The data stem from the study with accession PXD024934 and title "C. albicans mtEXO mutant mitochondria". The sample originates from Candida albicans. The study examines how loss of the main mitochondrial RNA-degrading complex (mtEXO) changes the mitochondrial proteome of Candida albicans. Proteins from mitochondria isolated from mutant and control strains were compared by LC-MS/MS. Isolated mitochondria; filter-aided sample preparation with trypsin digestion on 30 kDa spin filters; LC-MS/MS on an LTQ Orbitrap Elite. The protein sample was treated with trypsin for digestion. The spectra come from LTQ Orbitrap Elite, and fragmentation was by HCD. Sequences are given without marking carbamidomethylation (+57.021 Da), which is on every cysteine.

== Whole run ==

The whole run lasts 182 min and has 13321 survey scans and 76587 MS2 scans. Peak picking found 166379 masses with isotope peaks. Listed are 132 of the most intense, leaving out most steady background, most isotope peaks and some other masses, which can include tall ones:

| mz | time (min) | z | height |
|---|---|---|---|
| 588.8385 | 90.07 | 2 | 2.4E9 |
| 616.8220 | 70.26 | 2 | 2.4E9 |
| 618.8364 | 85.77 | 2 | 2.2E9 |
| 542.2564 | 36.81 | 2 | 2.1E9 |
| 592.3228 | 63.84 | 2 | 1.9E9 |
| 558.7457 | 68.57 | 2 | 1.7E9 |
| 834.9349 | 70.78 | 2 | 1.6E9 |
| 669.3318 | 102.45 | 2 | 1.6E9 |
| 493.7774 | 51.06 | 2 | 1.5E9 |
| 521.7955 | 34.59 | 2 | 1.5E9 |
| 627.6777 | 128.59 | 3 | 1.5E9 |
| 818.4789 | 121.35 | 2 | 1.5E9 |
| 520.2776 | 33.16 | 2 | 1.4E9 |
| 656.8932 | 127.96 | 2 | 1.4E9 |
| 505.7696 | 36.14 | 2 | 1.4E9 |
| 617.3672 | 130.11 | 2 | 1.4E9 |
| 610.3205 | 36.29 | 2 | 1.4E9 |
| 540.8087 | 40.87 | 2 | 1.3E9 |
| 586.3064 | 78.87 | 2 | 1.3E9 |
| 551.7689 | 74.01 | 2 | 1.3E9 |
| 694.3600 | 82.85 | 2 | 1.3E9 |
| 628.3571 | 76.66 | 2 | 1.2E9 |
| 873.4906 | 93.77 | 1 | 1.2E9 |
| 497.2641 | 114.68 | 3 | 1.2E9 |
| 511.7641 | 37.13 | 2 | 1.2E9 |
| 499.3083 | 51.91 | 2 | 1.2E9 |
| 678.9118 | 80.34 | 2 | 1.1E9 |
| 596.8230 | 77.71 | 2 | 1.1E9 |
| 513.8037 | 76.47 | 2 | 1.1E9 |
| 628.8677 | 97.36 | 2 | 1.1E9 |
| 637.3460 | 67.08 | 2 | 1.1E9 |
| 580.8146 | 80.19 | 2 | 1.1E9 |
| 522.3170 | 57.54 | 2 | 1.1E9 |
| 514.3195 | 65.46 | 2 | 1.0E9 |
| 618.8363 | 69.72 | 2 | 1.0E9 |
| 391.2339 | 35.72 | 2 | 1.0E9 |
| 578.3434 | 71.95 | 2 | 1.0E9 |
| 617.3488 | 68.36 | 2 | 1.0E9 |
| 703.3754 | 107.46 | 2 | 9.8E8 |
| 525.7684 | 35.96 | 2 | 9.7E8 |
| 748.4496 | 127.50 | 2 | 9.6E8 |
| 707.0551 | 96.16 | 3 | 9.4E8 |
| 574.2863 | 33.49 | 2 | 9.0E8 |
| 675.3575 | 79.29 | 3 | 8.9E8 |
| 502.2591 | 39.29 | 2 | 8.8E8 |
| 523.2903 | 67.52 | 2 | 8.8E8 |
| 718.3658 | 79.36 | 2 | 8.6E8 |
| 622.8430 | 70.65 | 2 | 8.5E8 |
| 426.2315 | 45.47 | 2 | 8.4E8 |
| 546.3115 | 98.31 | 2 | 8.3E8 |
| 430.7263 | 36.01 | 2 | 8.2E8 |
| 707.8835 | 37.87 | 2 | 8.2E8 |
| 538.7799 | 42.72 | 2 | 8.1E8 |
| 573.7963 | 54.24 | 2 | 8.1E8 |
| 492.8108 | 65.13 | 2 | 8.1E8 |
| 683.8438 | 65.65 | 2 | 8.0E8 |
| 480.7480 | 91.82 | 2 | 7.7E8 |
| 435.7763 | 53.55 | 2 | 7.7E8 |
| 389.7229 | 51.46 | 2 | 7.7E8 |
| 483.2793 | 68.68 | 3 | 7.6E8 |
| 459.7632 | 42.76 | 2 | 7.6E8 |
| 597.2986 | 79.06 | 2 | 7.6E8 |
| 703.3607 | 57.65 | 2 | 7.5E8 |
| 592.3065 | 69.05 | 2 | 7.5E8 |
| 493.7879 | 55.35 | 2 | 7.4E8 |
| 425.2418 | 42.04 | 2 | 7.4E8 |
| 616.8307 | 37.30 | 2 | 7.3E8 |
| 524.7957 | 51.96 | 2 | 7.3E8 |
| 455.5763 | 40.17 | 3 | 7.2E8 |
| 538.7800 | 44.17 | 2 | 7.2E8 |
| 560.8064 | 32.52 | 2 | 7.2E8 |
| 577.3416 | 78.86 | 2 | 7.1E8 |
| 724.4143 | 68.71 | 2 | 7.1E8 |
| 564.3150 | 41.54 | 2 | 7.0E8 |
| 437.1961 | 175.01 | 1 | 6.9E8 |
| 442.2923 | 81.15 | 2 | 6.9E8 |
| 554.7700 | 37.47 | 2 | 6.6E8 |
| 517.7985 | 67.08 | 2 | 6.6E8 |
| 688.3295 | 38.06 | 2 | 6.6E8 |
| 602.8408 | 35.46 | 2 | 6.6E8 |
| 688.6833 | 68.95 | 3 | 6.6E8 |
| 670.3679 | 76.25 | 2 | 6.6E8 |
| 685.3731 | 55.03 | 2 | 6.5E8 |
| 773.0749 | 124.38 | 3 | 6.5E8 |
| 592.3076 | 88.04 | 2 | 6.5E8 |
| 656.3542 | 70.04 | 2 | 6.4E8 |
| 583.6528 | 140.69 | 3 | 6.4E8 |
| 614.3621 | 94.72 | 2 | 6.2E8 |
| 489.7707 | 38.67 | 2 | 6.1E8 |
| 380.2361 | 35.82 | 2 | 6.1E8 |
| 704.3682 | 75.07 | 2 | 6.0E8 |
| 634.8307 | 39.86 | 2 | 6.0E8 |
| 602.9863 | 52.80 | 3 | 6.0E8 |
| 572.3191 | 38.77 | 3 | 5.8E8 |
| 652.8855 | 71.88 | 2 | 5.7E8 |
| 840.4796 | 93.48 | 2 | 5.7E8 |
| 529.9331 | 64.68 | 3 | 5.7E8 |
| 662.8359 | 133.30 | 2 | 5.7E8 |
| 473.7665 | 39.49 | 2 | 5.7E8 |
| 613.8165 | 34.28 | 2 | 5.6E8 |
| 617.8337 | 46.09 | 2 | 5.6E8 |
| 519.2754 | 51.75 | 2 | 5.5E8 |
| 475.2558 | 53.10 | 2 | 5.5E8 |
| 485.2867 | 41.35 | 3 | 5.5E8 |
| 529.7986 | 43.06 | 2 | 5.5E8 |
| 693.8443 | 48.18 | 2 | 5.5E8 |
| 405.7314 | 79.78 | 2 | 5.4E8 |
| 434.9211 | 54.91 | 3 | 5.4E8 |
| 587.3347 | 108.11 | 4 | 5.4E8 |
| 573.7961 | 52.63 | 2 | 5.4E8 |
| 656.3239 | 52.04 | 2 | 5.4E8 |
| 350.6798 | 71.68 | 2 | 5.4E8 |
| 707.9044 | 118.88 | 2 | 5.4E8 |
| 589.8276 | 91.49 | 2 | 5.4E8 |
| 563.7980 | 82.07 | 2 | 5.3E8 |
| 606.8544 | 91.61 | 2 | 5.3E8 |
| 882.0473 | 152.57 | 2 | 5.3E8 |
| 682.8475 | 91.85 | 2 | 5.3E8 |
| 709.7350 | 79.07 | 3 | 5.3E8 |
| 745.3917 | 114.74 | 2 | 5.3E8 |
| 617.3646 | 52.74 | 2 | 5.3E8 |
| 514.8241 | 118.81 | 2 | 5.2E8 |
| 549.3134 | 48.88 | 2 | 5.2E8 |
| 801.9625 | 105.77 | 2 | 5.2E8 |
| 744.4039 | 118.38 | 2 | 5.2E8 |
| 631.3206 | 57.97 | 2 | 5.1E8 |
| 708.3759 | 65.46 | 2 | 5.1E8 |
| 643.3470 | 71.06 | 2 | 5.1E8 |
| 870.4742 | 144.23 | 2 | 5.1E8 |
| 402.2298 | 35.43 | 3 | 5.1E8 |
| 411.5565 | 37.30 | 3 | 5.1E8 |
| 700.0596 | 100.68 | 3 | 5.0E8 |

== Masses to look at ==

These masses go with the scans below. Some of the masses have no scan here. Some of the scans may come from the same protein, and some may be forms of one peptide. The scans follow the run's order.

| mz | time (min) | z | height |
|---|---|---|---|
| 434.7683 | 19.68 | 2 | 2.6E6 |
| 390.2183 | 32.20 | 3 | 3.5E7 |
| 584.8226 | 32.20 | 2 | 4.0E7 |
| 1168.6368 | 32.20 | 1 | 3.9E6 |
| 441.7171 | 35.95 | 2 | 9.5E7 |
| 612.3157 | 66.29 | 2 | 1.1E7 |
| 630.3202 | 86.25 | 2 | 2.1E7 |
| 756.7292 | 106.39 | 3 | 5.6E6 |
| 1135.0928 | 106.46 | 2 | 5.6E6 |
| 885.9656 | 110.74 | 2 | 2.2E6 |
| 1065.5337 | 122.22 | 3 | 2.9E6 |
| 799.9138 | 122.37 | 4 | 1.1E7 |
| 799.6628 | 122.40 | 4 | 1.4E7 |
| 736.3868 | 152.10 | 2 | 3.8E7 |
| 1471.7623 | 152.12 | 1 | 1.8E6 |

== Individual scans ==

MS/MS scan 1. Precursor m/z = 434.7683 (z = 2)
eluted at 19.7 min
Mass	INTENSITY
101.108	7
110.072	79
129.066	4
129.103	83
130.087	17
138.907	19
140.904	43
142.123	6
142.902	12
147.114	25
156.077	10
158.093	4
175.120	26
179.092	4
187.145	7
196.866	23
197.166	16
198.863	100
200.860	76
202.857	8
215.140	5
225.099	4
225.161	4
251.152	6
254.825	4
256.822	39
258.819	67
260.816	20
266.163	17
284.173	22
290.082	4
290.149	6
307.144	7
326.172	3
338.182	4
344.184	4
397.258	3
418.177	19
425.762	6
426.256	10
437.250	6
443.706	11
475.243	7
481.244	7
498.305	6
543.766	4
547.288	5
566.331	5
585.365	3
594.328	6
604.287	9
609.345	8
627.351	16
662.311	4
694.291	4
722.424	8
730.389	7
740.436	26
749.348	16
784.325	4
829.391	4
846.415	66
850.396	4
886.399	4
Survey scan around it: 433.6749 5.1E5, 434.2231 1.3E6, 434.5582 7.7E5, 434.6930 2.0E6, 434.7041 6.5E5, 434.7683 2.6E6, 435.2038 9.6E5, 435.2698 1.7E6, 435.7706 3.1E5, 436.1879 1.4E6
Call: KLETLHK (confidence 99%)
Protein: Ribosome-recycling factor, mitochondrial (CAALFM_CR03950WA, Q5A6S7)
Matched peaks:
ion	m/z
y1-H2O	129.103
immonium H	110.072
y6	740.436
y1	147.114
y2	284.173
y2-H2O	266.163
y1-NH3	130.087
y5	627.351
prec-NH3++	426.256
b6	722.424
y5-H2O	609.345
a1	101.108
int ETLH	481.244
y4	498.305
prec-H2O++	425.762
b2-NH3	225.161
int LET	344.184
b5	585.365
int LET-H2O	326.172
y3	397.258

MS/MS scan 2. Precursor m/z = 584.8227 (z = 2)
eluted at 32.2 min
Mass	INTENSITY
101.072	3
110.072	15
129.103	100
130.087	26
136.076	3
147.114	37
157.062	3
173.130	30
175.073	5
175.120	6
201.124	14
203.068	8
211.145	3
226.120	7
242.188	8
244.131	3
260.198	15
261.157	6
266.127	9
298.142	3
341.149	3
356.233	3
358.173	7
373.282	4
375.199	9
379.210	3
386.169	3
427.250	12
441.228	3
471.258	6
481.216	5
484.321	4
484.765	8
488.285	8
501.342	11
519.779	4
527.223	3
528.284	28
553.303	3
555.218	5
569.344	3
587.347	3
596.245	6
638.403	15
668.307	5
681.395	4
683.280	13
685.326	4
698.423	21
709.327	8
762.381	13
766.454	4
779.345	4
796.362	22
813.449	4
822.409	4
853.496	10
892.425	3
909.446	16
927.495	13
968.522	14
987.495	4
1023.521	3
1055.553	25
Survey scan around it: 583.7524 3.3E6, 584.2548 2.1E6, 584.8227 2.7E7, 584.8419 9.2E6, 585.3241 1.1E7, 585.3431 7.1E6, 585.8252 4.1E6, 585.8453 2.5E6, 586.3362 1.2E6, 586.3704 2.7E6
Call: ISDSQHQLLK (confidence 99%)
Protein: Ribosome-recycling factor, mitochondrial (CAALFM_CR03950WA, Q5A6S7)
Matched peaks:
ion	m/z
y1-H2O	129.103
y1	147.114
a2	173.130
y9++	528.284
y1-NH3	130.087
y9	1055.553
b7	796.362
b8	909.446
y5	638.403
immonium H	110.072
y2	260.198
y8	968.522
b2	201.124
y7++	427.250
y4	501.342
y7	853.496
int QH	266.127
y8++	484.765
int SD	203.068
b6	668.307
int SD-CO	175.073
int SQHQ	481.216
y3	373.282
y4-NH3	484.321
immonium Q	101.072
b3-H2O	298.142
b8-NH3	892.425
int HQL	379.210
Probable second peptide in the scan: IKNDPILNNK (2+), giving b2 242.188, y2 261.157, b3 356.233, y3 375.199, b4 471.258, y4 488.285, b6 681.395, y6 698.423, y7 813.449, y8 927.495

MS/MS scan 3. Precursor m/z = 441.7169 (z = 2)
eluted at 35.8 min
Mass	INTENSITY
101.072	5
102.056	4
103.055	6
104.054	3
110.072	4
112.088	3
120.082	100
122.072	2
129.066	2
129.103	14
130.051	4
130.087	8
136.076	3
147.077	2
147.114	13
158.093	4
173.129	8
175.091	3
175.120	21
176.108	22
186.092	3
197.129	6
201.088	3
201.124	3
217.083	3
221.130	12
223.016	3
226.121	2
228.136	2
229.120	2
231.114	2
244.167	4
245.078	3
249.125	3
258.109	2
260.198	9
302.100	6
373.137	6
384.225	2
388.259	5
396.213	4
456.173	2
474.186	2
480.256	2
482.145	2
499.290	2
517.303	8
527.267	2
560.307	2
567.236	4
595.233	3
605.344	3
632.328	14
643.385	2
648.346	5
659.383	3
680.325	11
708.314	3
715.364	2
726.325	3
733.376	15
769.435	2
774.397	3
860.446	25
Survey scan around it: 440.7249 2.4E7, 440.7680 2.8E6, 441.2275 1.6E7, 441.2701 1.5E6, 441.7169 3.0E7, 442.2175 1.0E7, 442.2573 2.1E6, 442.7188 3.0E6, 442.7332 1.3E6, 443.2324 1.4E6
Call: no peptide assigned

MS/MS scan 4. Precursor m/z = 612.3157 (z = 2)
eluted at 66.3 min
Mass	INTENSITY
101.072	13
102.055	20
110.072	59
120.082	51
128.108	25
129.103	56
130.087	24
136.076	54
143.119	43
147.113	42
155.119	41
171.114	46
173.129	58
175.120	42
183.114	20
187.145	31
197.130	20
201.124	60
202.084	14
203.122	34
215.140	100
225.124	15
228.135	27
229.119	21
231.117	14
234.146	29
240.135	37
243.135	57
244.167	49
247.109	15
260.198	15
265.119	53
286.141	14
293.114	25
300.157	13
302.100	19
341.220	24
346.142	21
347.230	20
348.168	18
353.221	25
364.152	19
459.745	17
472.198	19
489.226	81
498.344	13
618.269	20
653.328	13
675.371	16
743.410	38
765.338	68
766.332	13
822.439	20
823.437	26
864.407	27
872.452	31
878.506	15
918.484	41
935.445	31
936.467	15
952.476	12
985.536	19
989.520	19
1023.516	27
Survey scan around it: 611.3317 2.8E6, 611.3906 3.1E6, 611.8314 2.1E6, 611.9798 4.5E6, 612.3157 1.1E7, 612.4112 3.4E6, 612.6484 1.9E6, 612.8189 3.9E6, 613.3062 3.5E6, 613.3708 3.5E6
Call: VTSNFDNVLSK (confidence 90%)
Protein: Ribosome-recycling factor, mitochondrial (CAALFM_CR03950WA, Q5A6S7)
Matched peaks:
ion	m/z
b2	201.124
a2	173.129
y1-H2O	129.103
immonium F	120.082
y1	147.113
y2	234.146
y9	1023.516
y1-NH3	130.087
y7	822.439
b2-H2O	183.114
y3	347.230
y6	675.371

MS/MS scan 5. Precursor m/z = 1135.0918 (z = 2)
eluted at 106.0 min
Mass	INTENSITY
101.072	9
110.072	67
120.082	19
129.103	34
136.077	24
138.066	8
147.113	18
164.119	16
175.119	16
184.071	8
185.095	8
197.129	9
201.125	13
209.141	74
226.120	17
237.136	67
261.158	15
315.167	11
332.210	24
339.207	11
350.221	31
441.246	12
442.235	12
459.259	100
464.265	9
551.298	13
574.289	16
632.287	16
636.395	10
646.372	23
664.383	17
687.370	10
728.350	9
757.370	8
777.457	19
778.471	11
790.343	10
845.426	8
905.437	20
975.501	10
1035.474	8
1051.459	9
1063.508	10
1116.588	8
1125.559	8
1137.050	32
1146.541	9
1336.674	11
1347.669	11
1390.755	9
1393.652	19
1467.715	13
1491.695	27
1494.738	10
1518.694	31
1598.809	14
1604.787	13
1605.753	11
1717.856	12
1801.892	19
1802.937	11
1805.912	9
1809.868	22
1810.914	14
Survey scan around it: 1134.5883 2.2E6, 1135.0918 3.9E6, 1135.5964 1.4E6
Call: HVINSIIGSGLNMSGTIDPTNK picked at isotope +1 (confidence 99%)
Protein: Ribosome-recycling factor, mitochondrial (CAALFM_CR03950WA, Q5A6S7)
Matched peaks:
ion	m/z
y4	459.259
a2	209.141
b2	237.136
immonium H	110.072
y1-H2O	129.103
b3	350.221
y15	1491.695
b3-H2O	332.210
b6-H2O	646.372
b7	777.457
y1	147.113
b6	664.383
y5	574.289
y2	261.158
int SI	201.125
b5	551.298
y16	1604.787
y17	1717.856
y4-NH3	442.235
y4-H2O	441.246
y13	1347.669
int INS	315.167
y6	687.370
y10	1063.508
b4	464.265
y8	845.426

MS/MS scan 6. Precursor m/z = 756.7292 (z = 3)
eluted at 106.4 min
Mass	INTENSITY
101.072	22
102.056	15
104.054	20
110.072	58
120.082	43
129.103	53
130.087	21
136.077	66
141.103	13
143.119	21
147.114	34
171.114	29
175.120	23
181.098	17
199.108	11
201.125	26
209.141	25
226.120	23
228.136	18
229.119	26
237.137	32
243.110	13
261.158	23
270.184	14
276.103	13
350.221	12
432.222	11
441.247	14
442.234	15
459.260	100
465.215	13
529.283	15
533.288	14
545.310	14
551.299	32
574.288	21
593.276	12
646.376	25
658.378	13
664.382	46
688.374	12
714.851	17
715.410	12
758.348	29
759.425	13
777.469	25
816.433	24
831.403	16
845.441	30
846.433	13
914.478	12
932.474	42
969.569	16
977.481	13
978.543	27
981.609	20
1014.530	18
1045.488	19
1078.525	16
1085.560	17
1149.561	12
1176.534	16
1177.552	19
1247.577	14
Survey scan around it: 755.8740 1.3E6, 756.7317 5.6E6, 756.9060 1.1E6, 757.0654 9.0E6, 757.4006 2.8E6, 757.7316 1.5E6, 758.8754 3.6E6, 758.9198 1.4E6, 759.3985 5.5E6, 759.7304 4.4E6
Call: HVINSIIGSGLNMSGTIDPTNK (confidence 99%)
Protein: Ribosome-recycling factor, mitochondrial (CAALFM_CR03950WA, Q5A6S7)
Matched peaks:
ion	m/z
y4	459.260
immonium H	110.072
y1-H2O	129.103
b6	664.382
y9	932.474
y1	147.114
b2	237.137
b5	551.299
y8	845.441
int IG	171.114
b10	978.543
int ID	229.119
int SI	201.125
b7	777.469
b6-H2O	646.376
a2	209.141
y2	261.158
y1-NH3	130.087
y5	574.288
int IG-CO	143.119
immonium M	104.054
y11	1177.552
int IN	228.136
int PT-H2O	181.098
y4-NH3	442.234
y4-H2O	441.247
b5-H2O	533.288
int MSG	276.103
b3	350.221
int PT	199.108

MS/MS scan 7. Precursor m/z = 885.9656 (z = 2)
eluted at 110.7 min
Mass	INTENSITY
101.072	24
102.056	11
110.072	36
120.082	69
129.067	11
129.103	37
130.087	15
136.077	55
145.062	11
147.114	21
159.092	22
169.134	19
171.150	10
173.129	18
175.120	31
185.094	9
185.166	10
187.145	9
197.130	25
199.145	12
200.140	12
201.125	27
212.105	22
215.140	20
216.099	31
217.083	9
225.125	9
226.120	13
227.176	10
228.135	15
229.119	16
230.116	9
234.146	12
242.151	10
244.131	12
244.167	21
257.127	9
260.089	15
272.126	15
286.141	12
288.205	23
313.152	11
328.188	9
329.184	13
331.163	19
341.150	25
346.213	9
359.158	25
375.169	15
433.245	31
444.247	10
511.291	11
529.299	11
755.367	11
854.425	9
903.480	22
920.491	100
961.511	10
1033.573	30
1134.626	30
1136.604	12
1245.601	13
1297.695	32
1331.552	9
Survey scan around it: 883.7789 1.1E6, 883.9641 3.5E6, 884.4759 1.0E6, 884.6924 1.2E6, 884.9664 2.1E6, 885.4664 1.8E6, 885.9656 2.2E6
Call: unassigned

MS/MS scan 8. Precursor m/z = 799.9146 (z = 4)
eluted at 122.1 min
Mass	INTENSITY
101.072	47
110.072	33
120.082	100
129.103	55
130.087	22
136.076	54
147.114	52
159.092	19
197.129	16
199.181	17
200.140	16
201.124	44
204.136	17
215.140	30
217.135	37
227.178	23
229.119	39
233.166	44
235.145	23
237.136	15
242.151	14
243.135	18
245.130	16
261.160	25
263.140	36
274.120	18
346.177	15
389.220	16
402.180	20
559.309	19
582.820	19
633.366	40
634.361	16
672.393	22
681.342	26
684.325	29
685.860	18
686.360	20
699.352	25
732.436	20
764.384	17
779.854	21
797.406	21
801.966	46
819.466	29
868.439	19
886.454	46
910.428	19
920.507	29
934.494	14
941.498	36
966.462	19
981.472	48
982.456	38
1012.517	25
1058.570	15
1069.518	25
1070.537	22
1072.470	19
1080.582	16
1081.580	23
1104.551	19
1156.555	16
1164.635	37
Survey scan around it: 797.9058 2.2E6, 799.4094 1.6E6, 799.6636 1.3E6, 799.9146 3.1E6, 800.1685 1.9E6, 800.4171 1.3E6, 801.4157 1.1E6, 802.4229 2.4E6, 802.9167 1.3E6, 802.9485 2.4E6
Call: IFDNLEVNIGNHGHEELVPFTSVAQTSVK picked at isotope +2 (confidence 80%); other (confidence 20%)
Protein: Ribosome-recycling factor, mitochondrial (CAALFM_CR03950WA, Q5A6S7), if the peptide is right
Matched peaks:
ion	m/z
immonium F	120.082
y1-H2O	129.103
y1	147.114
immonium Q	101.072
y16++	886.454
a2	233.166
y6	633.366
y11	1164.635
immonium H	110.072
y9	920.507
y8	819.466
b2	261.160
y1-NH3	130.087
y7	732.436
b17++	966.462
y11++	582.820
int PFT	346.177
b9	1058.570

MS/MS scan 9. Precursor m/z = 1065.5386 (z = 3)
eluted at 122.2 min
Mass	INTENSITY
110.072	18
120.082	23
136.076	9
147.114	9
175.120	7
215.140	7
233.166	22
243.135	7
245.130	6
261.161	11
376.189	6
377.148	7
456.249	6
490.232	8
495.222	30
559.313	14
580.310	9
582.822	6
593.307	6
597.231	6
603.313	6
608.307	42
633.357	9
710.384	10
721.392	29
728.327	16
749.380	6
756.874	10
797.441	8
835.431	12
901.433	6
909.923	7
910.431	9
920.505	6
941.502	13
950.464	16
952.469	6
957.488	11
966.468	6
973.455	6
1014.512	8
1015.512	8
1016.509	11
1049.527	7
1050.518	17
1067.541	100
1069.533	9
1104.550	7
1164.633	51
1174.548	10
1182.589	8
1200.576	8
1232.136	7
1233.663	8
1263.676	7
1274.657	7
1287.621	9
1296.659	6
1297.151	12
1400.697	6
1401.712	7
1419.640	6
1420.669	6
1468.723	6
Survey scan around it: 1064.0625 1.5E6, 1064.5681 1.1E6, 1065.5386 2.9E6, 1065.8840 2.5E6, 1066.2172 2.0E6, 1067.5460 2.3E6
Call: IFDNLEVNIGNHGHEELVPFTSVAQTSVK (confidence 90%)
Protein: Ribosome-recycling factor, mitochondrial (CAALFM_CR03950WA, Q5A6S7)
Matched peaks:
ion	m/z
y11	1164.633
immonium F	120.082
a2	233.166
immonium H	110.072
y24++ isotope	1297.151
b2	261.161
y1	147.114
y6	633.357
b16++ isotope	910.431
b4	490.232
y22++	1182.589
y26-NH3++	1401.712
b16++	909.923
int FDN	377.148
y23++	1232.136
b5	603.313
b3	376.189
b17++	966.468
y11++	582.822
y9	920.505
y24++	1296.659
int NLEV	456.249

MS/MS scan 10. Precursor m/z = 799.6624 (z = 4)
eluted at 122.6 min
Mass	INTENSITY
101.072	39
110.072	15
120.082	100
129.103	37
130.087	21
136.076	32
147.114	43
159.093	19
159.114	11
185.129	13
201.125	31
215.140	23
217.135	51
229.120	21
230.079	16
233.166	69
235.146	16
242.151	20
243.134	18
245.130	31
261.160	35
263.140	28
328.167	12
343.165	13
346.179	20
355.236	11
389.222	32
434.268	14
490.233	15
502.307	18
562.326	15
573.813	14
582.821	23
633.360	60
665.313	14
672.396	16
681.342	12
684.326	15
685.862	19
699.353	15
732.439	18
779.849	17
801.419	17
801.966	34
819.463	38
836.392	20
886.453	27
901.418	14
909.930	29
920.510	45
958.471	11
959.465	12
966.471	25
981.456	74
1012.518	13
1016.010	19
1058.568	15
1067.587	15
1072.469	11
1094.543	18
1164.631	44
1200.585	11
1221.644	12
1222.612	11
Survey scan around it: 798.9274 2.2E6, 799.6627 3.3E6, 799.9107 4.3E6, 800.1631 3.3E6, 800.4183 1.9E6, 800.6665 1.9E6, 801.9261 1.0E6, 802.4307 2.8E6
Call: IFDNLEVNIGNHGHEELVPFTSVAQTSVK picked at isotope +1 (confidence 99%)
Protein: Ribosome-recycling factor, mitochondrial (CAALFM_CR03950WA, Q5A6S7)
Matched peaks:
ion	m/z
immonium F	120.082
a2	233.166
y6	633.360
int PF-CO	217.135
y9	920.510
y11	1164.631
y1	147.114
immonium Q	101.072
y8	819.463
y1-H2O	129.103
b2	261.160
int PF	245.130
int EV-CO	201.125
b16++	909.930
b17++	966.471
y11++	582.821
int LE-CO	215.140
int EV	229.120
y1-NH3	130.087
b15-H2O++	836.392
int PFT	346.179
b18++	1016.010
int LE	243.134
y7	732.439
int DN	230.079
b9	1058.568
y10	1067.587
y5	562.326
immonium H	110.072
b4	490.233
y4	434.268
b16-NH3++	901.418
y11-H2O++	573.813
int DNL	343.165
int PFT-H2O	328.167

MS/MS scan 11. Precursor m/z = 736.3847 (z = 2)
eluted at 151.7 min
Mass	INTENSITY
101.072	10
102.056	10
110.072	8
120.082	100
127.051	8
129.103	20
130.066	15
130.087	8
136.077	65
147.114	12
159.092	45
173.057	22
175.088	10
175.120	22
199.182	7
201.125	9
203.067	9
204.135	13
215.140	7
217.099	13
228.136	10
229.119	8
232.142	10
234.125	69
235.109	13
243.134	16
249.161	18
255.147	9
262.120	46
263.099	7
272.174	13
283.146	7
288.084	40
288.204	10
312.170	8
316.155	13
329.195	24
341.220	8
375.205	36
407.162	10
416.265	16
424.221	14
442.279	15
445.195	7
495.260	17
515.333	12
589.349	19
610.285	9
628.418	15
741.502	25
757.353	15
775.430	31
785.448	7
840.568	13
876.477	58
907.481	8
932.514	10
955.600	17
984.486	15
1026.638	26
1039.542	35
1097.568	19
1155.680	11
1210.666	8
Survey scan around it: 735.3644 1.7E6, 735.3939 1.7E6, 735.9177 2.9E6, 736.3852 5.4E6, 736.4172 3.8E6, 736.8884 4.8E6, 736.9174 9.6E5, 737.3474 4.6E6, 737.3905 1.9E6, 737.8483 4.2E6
Call: NFIINLFDAGYGK (confidence 99%)
Protein: Ribosome-recycling factor, mitochondrial (CAALFM_CR03950WA, Q5A6S7)
Matched peaks:
ion	m/z
immonium F	120.082
a2	234.125
immonium Y	136.077
b2	262.120
b3	375.205
y1-H2O	129.103
y10	1097.568
y5	495.260
y9	984.486
y7	757.353
y4	424.221
y2	204.135
y1	147.114
y6	610.285
int IIN	341.220
y1-NH3	130.087
Probable second peptide in the scan: SDLEADVLLVAIGR (2+), giving y1 175.120, b2 203.067, y2 232.142, b3 316.155, y4 416.265, b4 445.195, y5 515.333, y6 628.418, y7 741.502, y8 840.568, y9 955.600, y10 1026.638, y11 1155.680

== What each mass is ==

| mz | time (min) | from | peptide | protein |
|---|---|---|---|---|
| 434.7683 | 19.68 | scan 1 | KLETLHK | Ribosome-recycling factor, mitochondrial (Q5A6S7) |
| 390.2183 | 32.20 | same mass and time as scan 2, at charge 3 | ISDSQHQLLK | Ribosome-recycling factor, mitochondrial (Q5A6S7) |
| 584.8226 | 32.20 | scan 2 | ISDSQHQLLK | Ribosome-recycling factor, mitochondrial (Q5A6S7) |
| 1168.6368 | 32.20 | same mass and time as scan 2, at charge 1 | ISDSQHQLLK | Ribosome-recycling factor, mitochondrial (Q5A6S7) |
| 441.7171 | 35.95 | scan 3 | unassigned | - |
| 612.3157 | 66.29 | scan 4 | VTSNFDNVLSK | Ribosome-recycling factor, mitochondrial (Q5A6S7) |
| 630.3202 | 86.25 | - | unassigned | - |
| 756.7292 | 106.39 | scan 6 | HVINSIIGSGLNMSGTIDPTNK | Ribosome-recycling factor, mitochondrial (Q5A6S7) |
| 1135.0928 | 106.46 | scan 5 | HVINSIIGSGLNMSGTIDPTNK picked at isotope +1 | Ribosome-recycling factor, mitochondrial (Q5A6S7) |
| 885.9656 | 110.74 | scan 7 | unassigned | - |
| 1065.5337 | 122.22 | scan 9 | IFDNLEVNIGNHGHEELVPFTSVAQTSVK | Ribosome-recycling factor, mitochondrial (Q5A6S7) |
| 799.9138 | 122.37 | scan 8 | IFDNLEVNIGNHGHEELVPFTSVAQTSVK picked at isotope +2 (uncertain) | Ribosome-recycling factor, mitochondrial (Q5A6S7), if the peptide is right |
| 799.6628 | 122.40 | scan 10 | IFDNLEVNIGNHGHEELVPFTSVAQTSVK picked at isotope +1 | Ribosome-recycling factor, mitochondrial (Q5A6S7) |
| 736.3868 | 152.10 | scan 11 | NFIINLFDAGYGK | Ribosome-recycling factor, mitochondrial (Q5A6S7) |
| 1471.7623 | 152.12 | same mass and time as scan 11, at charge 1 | NFIINLFDAGYGK | Ribosome-recycling factor, mitochondrial (Q5A6S7) |

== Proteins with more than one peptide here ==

- Scans 1, 2, 4, 5, 6, 9, 10 and 11: 6 peptides of Ribosome-recycling factor, mitochondrial (CAALFM_CR03950WA, Q5A6S7). These scans cover residues 76-86, 103-131, 134-168 and 226-242 of its 261 residues. Scan 8 may belong here too.